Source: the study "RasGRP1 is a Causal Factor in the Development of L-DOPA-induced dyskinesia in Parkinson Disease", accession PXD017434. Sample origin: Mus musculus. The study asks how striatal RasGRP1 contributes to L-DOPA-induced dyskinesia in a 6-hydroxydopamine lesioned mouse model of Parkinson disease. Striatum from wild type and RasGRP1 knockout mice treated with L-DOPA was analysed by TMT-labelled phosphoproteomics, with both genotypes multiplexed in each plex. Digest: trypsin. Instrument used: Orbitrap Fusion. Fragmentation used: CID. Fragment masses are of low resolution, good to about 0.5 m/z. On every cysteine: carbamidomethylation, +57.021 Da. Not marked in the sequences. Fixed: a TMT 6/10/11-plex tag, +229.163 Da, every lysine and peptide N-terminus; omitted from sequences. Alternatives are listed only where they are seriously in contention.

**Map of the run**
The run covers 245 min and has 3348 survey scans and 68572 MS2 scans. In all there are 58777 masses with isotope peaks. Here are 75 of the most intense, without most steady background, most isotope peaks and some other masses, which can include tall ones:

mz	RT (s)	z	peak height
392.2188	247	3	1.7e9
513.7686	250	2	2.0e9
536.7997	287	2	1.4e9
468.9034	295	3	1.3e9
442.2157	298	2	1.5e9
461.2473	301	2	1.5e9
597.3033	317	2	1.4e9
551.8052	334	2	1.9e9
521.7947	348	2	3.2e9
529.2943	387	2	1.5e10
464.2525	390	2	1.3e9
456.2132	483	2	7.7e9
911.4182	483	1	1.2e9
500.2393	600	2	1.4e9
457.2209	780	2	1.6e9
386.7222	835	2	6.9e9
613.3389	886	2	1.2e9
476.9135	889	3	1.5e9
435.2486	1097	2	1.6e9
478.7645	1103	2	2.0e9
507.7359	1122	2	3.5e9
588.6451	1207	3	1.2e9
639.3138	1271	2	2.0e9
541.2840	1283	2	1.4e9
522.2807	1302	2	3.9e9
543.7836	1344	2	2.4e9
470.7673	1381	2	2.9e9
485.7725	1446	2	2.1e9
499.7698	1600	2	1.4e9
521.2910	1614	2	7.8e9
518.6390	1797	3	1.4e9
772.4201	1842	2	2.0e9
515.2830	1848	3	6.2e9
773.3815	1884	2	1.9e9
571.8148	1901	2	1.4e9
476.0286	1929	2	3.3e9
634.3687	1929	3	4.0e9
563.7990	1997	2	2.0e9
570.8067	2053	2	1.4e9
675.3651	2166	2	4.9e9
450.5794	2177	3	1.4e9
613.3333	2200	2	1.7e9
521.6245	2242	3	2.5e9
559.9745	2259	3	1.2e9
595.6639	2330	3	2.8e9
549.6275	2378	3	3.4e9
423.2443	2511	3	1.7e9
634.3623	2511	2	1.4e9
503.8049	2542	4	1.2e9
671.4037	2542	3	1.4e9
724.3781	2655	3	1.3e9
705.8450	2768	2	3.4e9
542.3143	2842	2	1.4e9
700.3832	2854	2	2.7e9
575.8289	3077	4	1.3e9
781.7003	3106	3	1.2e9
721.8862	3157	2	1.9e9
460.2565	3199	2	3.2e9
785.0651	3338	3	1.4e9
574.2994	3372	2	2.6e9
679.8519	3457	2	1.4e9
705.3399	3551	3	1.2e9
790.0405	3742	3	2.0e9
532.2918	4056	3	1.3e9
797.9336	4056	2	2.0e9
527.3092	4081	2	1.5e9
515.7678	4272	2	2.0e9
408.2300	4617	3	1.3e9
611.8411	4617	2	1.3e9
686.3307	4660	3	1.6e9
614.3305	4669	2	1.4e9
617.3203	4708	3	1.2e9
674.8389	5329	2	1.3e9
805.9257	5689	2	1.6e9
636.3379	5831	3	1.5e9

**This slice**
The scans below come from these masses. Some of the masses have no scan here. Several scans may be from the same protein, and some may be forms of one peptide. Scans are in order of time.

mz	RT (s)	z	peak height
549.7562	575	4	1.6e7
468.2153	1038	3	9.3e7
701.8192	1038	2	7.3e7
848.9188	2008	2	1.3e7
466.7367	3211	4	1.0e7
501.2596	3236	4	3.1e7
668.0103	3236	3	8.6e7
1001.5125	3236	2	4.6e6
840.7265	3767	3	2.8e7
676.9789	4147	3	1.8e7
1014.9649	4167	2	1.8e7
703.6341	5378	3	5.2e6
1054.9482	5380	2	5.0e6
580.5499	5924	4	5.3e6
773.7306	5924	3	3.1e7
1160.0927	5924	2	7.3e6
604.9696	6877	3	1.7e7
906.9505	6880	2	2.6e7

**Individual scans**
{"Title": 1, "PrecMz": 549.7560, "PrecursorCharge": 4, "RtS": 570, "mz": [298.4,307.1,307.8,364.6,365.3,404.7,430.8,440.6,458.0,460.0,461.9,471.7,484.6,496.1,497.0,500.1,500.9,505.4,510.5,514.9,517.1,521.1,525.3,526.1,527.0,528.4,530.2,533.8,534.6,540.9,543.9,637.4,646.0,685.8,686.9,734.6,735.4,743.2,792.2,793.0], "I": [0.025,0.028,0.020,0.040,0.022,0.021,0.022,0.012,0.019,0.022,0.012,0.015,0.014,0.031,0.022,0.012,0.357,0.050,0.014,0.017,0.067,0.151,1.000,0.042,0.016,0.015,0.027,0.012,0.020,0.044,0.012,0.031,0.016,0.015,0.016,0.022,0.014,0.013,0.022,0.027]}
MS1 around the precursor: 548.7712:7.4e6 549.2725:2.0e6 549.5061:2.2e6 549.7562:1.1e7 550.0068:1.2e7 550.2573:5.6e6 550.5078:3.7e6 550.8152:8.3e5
Fragment matches: b5-H3PO4 2+ at 404.7, precursor-H3PO4 4+ at 525.3
Top hit: SRS[Phospho]VS[Phospho]PHRGDDQGRPR
Confidence in the match: very low, 15%
Other possibilities: S[Phospho]RSVS[Phospho]PHRGDDQGRPR (very low, 10%)
Same sequence; the site is what is uncertain.
Source protein: Regulating synaptic membrane exocytosis protein 1 (Rims1, Q99NE5), if the peptide is right

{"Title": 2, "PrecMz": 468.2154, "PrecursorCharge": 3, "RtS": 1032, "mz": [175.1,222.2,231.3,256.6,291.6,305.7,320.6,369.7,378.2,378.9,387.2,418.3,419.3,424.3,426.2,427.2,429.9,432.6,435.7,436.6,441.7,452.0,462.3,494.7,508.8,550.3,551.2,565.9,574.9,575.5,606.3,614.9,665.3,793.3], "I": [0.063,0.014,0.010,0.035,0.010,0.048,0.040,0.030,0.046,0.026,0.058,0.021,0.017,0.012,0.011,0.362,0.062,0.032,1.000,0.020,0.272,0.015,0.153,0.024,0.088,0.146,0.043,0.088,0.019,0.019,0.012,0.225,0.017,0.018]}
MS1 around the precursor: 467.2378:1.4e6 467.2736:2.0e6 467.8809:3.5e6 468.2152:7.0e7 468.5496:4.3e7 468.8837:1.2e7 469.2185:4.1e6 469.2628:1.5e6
Fragment matches: y1 +R at 175.1, y3 +PD at 387.2, y4 +Y at 550.3, y5 +D at 665.3, y6 +Q at 793.3, b3 2+ +GRS[Phospho] at 305.7, b4 2+ +Q at 369.7, b5 2+ +D at 427.2, b8 2+ +YPD at 614.9, b3-H3PO4 2+ at 256.6, b4-H3PO4 2+ at 320.6, b5-H3PO4 2+ at 378.2, b5-H2O 2+ at 418.3, b8-H3PO4 2+ at 565.9, b6 2+ or b7-H3PO4 2+ at 508.8, precursor-H3PO4 3+ at 435.7, precursor-H2O 3+ at 462.3, y4 M+1 at 551.2
Top hit: GRS[Phospho]QDYPDR
Confidence in the match: high, 99%
Other possibilities: nothing close
Source protein: Regulating synaptic membrane exocytosis protein 1 (Rims1, Q99NE5)

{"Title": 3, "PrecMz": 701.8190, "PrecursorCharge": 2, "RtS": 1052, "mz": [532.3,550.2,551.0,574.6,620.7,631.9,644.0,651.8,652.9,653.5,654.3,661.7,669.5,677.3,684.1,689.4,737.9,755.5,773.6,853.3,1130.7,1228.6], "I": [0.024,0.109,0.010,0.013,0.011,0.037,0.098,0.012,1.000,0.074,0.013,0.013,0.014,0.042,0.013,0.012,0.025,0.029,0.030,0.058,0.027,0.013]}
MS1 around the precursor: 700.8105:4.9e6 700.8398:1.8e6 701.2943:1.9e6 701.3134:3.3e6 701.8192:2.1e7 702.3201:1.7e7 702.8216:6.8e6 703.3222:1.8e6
Fragment matches: y4 at 550.2, b5 at 853.3, y4-H2O at 532.3, b5-H3PO4 at 755.5, b8-H3PO4 at 1130.7, precursor-H3PO4 2+ at 652.9, y4 M+1 at 551.0
Top hit: GRS[Phospho]QDYPDR
Confidence in the match: fairly high, 90%
Other possibilities: nothing close
Source protein: Regulating synaptic membrane exocytosis protein 1 (Rims1, Q99NE5)

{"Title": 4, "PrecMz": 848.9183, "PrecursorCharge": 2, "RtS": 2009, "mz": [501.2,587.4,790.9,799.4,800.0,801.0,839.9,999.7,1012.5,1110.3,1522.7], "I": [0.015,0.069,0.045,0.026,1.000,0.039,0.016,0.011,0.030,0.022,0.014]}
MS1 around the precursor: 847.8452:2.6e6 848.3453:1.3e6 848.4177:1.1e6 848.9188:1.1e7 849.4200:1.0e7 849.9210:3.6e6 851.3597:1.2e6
Fragment matches: y5 at 501.2, y10 at 1110.3, b1 +K at 587.4, b10 at 1522.7, y10-H3PO4 at 1012.5, precursor-H3PO4 2+ at 800.0
Top hit: KPSS[Phospho]EEGGPDR
Confidence in the match: low, 50%
Other possibilities: KPS[Phospho]SEEGGPDR (low, 40%)
Same sequence; the site is what is uncertain.
Source protein: Regulating synaptic membrane exocytosis protein 1 (Rims1, Q99NE5)

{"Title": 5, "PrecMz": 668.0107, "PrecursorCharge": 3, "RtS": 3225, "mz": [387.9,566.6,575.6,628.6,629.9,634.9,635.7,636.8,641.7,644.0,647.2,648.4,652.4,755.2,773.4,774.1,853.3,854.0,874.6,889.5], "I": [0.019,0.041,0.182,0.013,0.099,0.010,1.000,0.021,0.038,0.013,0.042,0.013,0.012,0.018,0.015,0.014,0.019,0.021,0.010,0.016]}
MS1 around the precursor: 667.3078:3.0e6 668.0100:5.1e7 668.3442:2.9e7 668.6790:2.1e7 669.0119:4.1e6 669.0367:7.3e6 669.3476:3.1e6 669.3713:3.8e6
Fragment matches: y7 2+ at 575.6, precursor-H3PO4 3+ at 635.7
Top hit: GRS[Phospho]QDYPDRLEK
Confidence in the match: fairly high, 85%
Other possibilities: nothing close
Source protein: Regulating synaptic membrane exocytosis protein 1 (Rims1, Q99NE5)

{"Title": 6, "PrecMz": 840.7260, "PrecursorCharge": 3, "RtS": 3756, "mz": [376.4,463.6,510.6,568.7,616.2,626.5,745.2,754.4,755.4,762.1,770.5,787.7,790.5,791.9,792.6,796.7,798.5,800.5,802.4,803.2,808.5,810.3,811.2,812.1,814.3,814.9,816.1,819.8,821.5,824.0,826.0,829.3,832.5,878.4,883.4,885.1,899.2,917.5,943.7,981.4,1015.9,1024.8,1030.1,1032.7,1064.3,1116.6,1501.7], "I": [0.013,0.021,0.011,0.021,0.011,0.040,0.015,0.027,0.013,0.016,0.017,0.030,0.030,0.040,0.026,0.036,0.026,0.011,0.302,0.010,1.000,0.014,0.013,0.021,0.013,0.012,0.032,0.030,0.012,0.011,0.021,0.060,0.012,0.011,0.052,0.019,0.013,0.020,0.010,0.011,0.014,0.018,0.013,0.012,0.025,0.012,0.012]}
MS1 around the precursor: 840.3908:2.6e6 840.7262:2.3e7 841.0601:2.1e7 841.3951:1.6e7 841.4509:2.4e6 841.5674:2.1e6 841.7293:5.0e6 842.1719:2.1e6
Fragment matches: y2 +SK at 463.6, y3 +Y at 626.5, y4 +Q at 754.4, y5 +E at 883.4, y7 2+ +DH at 568.7, b13 2+ at 819.8, precursor-H3PO4 3+ at 808.5, y4 M+1 at 755.4
Top hit: QTTGS[Phospho]GSSQELDHEQYSK
Confidence in the match: very low, 30%
Other possibilities: QTTGSGS[Phospho]SQELDHEQYSK (very low, 20%); QTTGSGSS[Phospho]QELDHEQYSK (very low, 15%); QT[Phospho]TGSGSSQELDHEQYSK (very low, 15%)
Same sequence; the site is what is uncertain.
Source protein: Regulating synaptic membrane exocytosis protein 1 (Rims1, Q99NE5)

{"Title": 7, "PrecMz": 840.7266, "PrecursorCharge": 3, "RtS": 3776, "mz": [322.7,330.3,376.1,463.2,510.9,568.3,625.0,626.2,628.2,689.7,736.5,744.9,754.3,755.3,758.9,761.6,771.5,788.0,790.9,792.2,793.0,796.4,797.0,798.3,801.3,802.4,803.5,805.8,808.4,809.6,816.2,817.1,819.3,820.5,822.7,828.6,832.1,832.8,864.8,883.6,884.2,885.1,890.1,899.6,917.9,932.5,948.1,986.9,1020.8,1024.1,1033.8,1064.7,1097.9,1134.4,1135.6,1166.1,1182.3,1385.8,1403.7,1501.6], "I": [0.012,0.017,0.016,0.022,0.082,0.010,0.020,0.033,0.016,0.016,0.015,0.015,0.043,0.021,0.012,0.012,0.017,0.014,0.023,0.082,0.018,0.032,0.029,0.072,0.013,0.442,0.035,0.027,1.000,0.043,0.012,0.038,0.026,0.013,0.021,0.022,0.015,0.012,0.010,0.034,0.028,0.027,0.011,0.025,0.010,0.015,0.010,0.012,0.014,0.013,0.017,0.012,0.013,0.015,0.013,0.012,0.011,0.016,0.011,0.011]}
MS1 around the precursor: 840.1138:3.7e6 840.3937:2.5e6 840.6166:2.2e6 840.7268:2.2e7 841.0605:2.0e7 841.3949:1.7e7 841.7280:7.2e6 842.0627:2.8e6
Fragment matches: y2 +SK at 463.2, y3 +Y at 626.2, y4 +Q at 754.3, y6 2+ +HE at 510.9, y8 2+ +LD at 625.0, y11 2+ +SQE at 797.0, b13 2+ at 819.3, b14 2+ +E at 884.2, precursor-H3PO4 3+ at 808.4, y4 M+1 at 755.3
Top hit: QTTGSGS[Phospho]SQELDHEQYSK
Confidence in the match: very low, 30%
Other possibilities: QTTGSGSS[Phospho]QELDHEQYSK (very low, 30%); QTTGS[Phospho]GSSQELDHEQYSK (very low, 15%); QT[Phospho]TGSGSSQELDHEQYSK (very low, 10%)
Same sequence; the site is what is uncertain.
Source protein: Regulating synaptic membrane exocytosis protein 1 (Rims1, Q99NE5)

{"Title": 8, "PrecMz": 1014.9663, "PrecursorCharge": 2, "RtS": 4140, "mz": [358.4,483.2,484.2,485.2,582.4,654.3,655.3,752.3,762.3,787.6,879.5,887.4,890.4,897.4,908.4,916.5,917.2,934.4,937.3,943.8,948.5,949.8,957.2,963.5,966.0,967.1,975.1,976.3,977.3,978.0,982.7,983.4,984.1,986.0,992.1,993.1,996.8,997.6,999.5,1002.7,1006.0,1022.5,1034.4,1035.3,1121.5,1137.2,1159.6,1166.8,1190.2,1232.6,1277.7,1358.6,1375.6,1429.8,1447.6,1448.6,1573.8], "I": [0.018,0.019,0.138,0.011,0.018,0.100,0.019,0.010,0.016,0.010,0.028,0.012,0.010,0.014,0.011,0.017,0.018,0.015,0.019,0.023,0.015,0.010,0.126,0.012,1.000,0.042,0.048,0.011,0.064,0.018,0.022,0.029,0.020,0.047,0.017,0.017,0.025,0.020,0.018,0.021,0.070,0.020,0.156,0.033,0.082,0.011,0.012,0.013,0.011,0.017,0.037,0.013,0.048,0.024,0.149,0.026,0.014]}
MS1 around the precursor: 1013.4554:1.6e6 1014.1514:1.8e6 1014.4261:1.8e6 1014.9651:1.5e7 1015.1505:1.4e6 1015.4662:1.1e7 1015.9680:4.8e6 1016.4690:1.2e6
Fragment matches: y6 at 654.3, y10 at 1034.4, y11 +S at 1121.5, y14 +PTQ at 1447.6, b11 at 1375.6, y14-H2O at 1429.8, b3-H3PO4 at 484.2, b7-H3PO4 at 897.4, b7-H2O at 977.3, b11-H3PO4 at 1277.7, precursor-H3PO4 2+ at 966.0, precursor-H2O 2+ at 1006.0, b3-H3PO4 M+1 at 485.2, y6 M+1 at 655.3, y10 M+1 at 1035.3
Top hit: QGS[Phospho]PTQSPPADTSFGSR
Confidence in the match: fairly high, 90%
Other possibilities: nothing close
Source protein: Regulating synaptic membrane exocytosis protein 1 (Rims1, Q99NE5)

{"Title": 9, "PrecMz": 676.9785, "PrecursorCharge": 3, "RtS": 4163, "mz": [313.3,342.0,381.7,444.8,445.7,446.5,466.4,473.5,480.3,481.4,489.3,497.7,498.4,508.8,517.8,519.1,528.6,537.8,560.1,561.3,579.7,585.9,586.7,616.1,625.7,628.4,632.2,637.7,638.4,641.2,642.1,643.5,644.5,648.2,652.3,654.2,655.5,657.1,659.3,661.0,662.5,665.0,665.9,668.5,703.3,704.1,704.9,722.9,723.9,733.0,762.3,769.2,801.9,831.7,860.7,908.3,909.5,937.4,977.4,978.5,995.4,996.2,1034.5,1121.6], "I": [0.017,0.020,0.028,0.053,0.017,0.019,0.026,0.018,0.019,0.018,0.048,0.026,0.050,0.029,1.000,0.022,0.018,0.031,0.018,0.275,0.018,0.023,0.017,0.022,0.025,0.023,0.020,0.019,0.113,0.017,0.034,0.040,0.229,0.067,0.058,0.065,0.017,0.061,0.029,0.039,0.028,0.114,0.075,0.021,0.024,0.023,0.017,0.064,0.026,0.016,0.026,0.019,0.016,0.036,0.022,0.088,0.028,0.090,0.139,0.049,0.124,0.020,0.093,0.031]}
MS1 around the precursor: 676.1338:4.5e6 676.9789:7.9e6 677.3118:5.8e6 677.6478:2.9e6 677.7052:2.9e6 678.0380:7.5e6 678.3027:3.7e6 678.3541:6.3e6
The same neutral mass as scan 8, at another charge and at about the same time. Shared peaks include scan 8's y6, y10 and y11.
Fragment matches: y6 at 654.2, y9 +PAD at 937.4, y10 +P at 1034.5, y10 2+ at 517.8, y11 +S at 1121.6, y11 2+ at 561.3, b6 at 908.3, b7 +S at 995.4, b5-H2O at 762.3, b7-H2O at 977.4, precursor-H3PO4 3+ at 644.5, b6 M+1 at 909.5, b7-H2O M+1 at 978.5
Top hit: QGS[Phospho]PTQSPPADTSFGSR
Confidence in the match: fairly high, 95%
Other possibilities: nothing close
Source protein: Regulating synaptic membrane exocytosis protein 1 (Rims1, Q99NE5)

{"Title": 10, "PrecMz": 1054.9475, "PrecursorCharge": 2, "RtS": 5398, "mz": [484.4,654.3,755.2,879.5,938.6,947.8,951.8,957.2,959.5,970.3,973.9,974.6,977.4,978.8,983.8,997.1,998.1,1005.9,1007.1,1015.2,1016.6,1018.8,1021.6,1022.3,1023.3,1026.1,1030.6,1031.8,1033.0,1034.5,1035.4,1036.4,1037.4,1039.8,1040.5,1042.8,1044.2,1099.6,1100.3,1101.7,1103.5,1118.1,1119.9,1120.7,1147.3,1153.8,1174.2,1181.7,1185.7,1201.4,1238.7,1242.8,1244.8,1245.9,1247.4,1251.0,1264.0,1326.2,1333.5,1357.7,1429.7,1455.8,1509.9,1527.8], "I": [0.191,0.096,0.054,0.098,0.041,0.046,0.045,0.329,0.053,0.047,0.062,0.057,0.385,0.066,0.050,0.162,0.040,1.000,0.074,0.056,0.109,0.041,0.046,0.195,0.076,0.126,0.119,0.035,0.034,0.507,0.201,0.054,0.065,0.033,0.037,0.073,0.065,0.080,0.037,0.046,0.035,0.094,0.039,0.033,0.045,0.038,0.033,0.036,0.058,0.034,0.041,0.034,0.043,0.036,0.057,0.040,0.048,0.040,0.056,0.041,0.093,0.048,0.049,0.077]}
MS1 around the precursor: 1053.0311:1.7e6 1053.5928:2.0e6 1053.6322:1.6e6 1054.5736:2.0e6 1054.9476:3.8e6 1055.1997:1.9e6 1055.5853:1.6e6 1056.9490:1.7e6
Relative to scan 8, this peptide measures about 79.96 Da heavier. Shared peaks include scan 8's y6 and y10. Moved by the same mass: that scan's b11 to 1455.8, y11 to 1201.4, y14 to 1527.8.
Fragment matches: y6 at 654.3, y10 at 1034.5, y11 +S[Phospho] at 1201.4, y14 +PTQ at 1527.8, b11 at 1455.8, y10-H2O at 1016.6, y11-H3PO4 at 1103.5, y14-H3PO4 at 1429.7, b3-H3PO4 at 484.4, b7-H3PO4 at 977.4, b11-H3PO4 at 1357.7, precursor-H3PO4 2+ at 1005.9, y10 M+1 at 1035.4
Top hit: QGS[Phospho]PTQS[Phospho]PPADTSFGSR
Confidence in the match: fairly high, 85%
Other possibilities: nothing close
Source protein: Regulating synaptic membrane exocytosis protein 1 (Rims1, Q99NE5)

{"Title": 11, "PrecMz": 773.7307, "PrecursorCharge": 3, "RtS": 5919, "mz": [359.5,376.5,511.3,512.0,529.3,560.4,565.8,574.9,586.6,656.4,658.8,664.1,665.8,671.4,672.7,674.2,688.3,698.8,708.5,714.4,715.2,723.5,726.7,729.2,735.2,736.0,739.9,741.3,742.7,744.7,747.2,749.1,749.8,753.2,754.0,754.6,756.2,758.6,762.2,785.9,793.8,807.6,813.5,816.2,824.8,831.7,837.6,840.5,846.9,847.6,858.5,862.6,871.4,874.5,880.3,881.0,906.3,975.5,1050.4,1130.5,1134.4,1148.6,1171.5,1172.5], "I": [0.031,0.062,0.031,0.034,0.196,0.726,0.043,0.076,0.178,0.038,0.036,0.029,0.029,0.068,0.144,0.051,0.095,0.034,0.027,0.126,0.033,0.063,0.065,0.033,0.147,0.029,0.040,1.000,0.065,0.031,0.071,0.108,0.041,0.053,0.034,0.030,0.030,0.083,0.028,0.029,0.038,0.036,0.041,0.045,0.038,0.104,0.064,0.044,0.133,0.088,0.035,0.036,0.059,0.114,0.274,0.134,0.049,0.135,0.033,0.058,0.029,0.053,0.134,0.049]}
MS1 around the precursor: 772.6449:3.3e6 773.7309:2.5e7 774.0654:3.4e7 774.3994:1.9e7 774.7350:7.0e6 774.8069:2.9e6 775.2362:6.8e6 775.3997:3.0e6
Fragment matches: y3 +PSK at 560.4, y4 +Q at 688.3, y5 +W at 874.5, y6 +T at 975.5, y8 +PV at 1171.5, y8 2+ at 586.6, y13 2+ at 846.9, b8 at 1148.6, b10 2+ +PV at 672.7, b11 2+ +T at 723.5, b3-H3PO4 at 529.3, b11-H2O 2+ at 714.4, b13-H3PO4 2+ at 831.7, b13 2+ or b14-H3PO4 2+ at 880.3, precursor-H3PO4 3+ at 741.3, y8 M+1 at 1172.5
Top hit: ETS[Phospho]PISSHPVTWQPSK
Confidence in the match: fairly high, 85%
Other possibilities: ET[Phospho]SPISSHPVTWQPSK (very low, 10%)
Same sequence; the site is what is uncertain.
Source protein: Regulating synaptic membrane exocytosis protein 1 (Rims1, Q99NE5)

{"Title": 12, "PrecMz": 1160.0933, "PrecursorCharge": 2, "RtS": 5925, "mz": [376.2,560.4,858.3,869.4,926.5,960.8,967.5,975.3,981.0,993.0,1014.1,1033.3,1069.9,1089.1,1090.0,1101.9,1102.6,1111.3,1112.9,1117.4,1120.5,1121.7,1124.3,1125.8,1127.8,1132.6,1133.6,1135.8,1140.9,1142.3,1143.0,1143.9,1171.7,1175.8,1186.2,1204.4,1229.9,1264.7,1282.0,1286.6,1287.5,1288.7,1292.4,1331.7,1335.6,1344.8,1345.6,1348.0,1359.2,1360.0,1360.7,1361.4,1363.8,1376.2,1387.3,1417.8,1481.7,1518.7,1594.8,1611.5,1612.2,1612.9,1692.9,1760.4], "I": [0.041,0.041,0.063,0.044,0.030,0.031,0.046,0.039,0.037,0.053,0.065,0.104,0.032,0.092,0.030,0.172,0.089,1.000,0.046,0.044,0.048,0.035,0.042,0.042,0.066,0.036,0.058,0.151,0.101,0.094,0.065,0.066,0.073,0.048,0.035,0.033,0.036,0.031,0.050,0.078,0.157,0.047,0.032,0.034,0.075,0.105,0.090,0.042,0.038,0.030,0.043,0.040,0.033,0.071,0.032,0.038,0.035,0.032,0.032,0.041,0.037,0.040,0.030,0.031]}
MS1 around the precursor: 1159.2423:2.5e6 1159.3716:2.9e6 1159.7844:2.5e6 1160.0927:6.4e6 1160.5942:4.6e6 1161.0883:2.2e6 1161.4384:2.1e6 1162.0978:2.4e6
Fragment matches: y1 +K at 376.2, y3 +PS at 560.4, y8 at 1171.7, y13 at 1692.9, y15 2+ +TS[Phospho] at 981.0, b10 at 1344.8, a8 at 1120.5, precursor-H3PO4 2+ at 1111.3, b10 M+1 at 1345.6
Top hit: ETS[Phospho]PISSHPVTWQPSK
Confidence in the match: medium, 65%
Other possibilities: ET[Phospho]SPISSHPVTWQPSK (very low, 10%); ETSPIS[Phospho]SHPVTWQPSK (very low, 5%); ETSPISS[Phospho]HPVTWQPSK (very low, 5%)
Same sequence; the site is what is uncertain.
Source protein: Regulating synaptic membrane exocytosis protein 1 (Rims1, Q99NE5)

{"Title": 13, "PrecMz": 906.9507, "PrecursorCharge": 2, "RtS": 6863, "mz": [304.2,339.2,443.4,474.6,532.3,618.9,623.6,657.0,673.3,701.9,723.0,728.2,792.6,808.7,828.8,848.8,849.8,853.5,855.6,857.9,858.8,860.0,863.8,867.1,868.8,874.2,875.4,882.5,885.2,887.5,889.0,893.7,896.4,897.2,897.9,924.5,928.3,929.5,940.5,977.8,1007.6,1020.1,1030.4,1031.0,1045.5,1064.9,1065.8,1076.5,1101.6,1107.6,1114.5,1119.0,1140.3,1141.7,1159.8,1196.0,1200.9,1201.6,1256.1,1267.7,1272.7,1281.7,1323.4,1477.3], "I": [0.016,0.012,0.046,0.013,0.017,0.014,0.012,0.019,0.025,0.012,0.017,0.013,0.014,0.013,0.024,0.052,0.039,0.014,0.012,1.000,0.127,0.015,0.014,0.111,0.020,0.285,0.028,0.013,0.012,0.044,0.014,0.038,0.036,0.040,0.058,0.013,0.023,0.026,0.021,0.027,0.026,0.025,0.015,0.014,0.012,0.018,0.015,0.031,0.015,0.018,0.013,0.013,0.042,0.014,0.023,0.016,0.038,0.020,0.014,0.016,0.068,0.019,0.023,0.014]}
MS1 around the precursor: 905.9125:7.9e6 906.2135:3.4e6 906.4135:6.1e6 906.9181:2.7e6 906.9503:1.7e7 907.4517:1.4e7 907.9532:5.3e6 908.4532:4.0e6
Fragment matches: y10 at 1159.8, y11 +I at 1272.7, b3-H3PO4 at 443.4, precursor-H3PO4 2+ at 857.9, precursor-H2O 2+ at 897.9
Top hit: SGS[Phospho]IEQASLVVEER
Confidence in the match: low, 60%
Other possibilities: S[Phospho]GSIEQASLVVEER (very low, 30%)
Same sequence; the site is what is uncertain.
Source protein: Regulating synaptic membrane exocytosis protein 1 (Rims1, Q99NE5)

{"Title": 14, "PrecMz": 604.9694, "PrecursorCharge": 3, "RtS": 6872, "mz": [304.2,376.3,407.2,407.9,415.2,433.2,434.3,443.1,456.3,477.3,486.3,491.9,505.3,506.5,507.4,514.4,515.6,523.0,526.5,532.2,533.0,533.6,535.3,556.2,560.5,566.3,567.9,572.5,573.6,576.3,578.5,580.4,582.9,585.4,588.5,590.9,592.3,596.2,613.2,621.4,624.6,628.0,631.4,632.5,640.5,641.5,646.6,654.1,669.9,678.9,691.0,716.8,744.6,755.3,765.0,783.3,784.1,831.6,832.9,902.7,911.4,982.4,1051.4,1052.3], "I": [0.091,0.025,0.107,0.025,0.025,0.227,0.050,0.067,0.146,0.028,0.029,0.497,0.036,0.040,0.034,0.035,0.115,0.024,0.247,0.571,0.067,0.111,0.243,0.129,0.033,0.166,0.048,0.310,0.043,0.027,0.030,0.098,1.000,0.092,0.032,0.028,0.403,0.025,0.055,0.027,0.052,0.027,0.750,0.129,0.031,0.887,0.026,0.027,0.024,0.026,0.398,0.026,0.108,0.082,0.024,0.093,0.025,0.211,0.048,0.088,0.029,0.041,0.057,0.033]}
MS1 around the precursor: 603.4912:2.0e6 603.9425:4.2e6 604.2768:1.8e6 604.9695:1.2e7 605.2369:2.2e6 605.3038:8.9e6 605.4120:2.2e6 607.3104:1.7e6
Fragment matches: y2 +ER at 304.2, y3 +E at 433.2, y4 +V at 532.2, y5 +V at 631.4, y6 +L at 744.6, y7 +S at 831.6, y8 +A at 902.7, y9 2+ +Q at 515.6, y10 2+ +E at 580.4, b5 at 783.3, b6 +Q at 911.4, b6 2+ at 456.3, b7 +A at 982.4, b7 2+ at 491.9, b8 2+ +S at 535.3, b10 2+ +LV at 641.5, b11 2+ +V at 691.0, y3-H2O at 415.2, b8-H3PO4 2+ at 486.3, b8-H2O 2+ at 526.5, b9-H2O 2+ at 582.9, y7-H2O 2+ or b6-H3PO4 2+ at 407.2, b12 2+ or a5 at 755.3, precursor-H3PO4 3+ at 572.5, y3 M+1 at 434.3, y5 M+1 at 632.5
Top hit: SGS[Phospho]IEQASLVVEER
Confidence in the match: low, 50%
Other possibilities: S[Phospho]GSIEQASLVVEER (low, 45%)
Same sequence; the site is what is uncertain.
Source protein: Regulating synaptic membrane exocytosis protein 1 (Rims1, Q99NE5)

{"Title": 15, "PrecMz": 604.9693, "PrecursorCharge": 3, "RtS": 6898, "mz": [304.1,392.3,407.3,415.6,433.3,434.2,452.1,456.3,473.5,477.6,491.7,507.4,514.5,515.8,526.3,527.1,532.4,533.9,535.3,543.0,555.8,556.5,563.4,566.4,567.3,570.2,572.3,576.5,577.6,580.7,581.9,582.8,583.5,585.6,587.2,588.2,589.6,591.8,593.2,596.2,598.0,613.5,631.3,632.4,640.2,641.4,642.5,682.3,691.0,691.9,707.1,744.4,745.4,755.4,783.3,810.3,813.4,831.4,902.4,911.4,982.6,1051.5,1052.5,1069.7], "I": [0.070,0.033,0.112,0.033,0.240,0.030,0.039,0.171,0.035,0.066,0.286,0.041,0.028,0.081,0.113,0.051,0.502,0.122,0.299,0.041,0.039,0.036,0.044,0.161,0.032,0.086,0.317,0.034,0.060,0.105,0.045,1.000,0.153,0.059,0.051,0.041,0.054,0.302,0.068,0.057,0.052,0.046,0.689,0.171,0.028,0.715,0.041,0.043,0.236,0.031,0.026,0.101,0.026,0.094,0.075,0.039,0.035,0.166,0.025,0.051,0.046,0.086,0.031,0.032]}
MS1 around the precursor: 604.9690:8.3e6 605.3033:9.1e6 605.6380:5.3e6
Fragment matches: y2 +ER at 304.1, y3 +E at 433.3, y4 +V at 532.4, y5 +V at 631.3, y6 +L at 744.4, y7 +S at 831.4, y8 +A at 902.4, y9 2+ +Q at 515.8, y10 2+ +E at 580.7, b5 at 783.3, b6 +Q at 911.4, b6 2+ at 456.3, b7 +A at 982.6, b7 2+ at 491.7, b8 +S at 1069.7, b8 2+ at 535.3, b9 2+ +L at 591.8, b10 2+ +V at 641.4, b11 2+ +V at 691.0, b8-H2O at 1051.5, b8-H2O 2+ at 526.3, b9-H3PO4 2+ at 543.0, b9-H2O 2+ at 582.8, y7-H2O 2+ or b6-H3PO4 2+ at 407.3, b12 2+ or a5 at 755.4, precursor-H3PO4 3+ at 572.3, y3 M+1 at 434.2, y5 M+1 at 632.4, y6 M+1 at 745.4, b8-H2O M+1 at 1052.5
Top hit: SGS[Phospho]IEQASLVVEER
Confidence in the match: medium, 70%
Other possibilities: S[Phospho]GSIEQASLVVEER (very low, 25%)
Same sequence; the site is what is uncertain.
Source protein: Regulating synaptic membrane exocytosis protein 1 (Rims1, Q99NE5)

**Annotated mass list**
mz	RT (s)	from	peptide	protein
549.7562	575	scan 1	SRS[Phospho]VS[Phospho]PHRGDDQGRPR (only a guess)	Rims1, if the peptide is right
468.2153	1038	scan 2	GRS[Phospho]QDYPDR	Rims1
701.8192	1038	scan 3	GRS[Phospho]QDYPDR	Rims1
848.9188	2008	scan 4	KPSS[Phospho]EEGGPDR (site uncertain)	Rims1
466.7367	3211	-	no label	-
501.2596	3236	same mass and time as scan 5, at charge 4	GRS[Phospho]QDYPDRLEK	Rims1
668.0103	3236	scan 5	GRS[Phospho]QDYPDRLEK	Rims1
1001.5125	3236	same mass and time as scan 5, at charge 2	GRS[Phospho]QDYPDRLEK	Rims1
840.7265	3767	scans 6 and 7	QTTGSGS[Phospho]SQELDHEQYSK (site uncertain)	Rims1
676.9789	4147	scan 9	QGS[Phospho]PTQSPPADTSFGSR	Rims1
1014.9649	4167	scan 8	QGS[Phospho]PTQSPPADTSFGSR	Rims1
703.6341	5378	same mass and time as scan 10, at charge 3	QGS[Phospho]PTQS[Phospho]PPADTSFGSR	Rims1
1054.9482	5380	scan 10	QGS[Phospho]PTQS[Phospho]PPADTSFGSR	Rims1
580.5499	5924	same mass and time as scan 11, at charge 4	ETS[Phospho]PISSHPVTWQPSK (site uncertain)	Rims1
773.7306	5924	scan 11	ETS[Phospho]PISSHPVTWQPSK (site uncertain)	Rims1
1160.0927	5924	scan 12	ETS[Phospho]PISSHPVTWQPSK (site uncertain)	Rims1
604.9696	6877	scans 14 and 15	SGS[Phospho]IEQASLVVEER (site uncertain)	Rims1
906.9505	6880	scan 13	SGS[Phospho]IEQASLVVEER (site uncertain)	Rims1

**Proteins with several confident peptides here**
- Scans 2, 3, 4, 5, 6, 7, 8, 9, 10, 11, 12, 13, 14 and 15: 7 peptides of Regulating synaptic membrane exocytosis protein 1 (Rims1, Q99NE5). These scans cover residues 93-103, 344-355, 411-426, 1021-1037, 1049-1062 and 1075-1092 of its 1463 residues. Scan 1 may belong here too.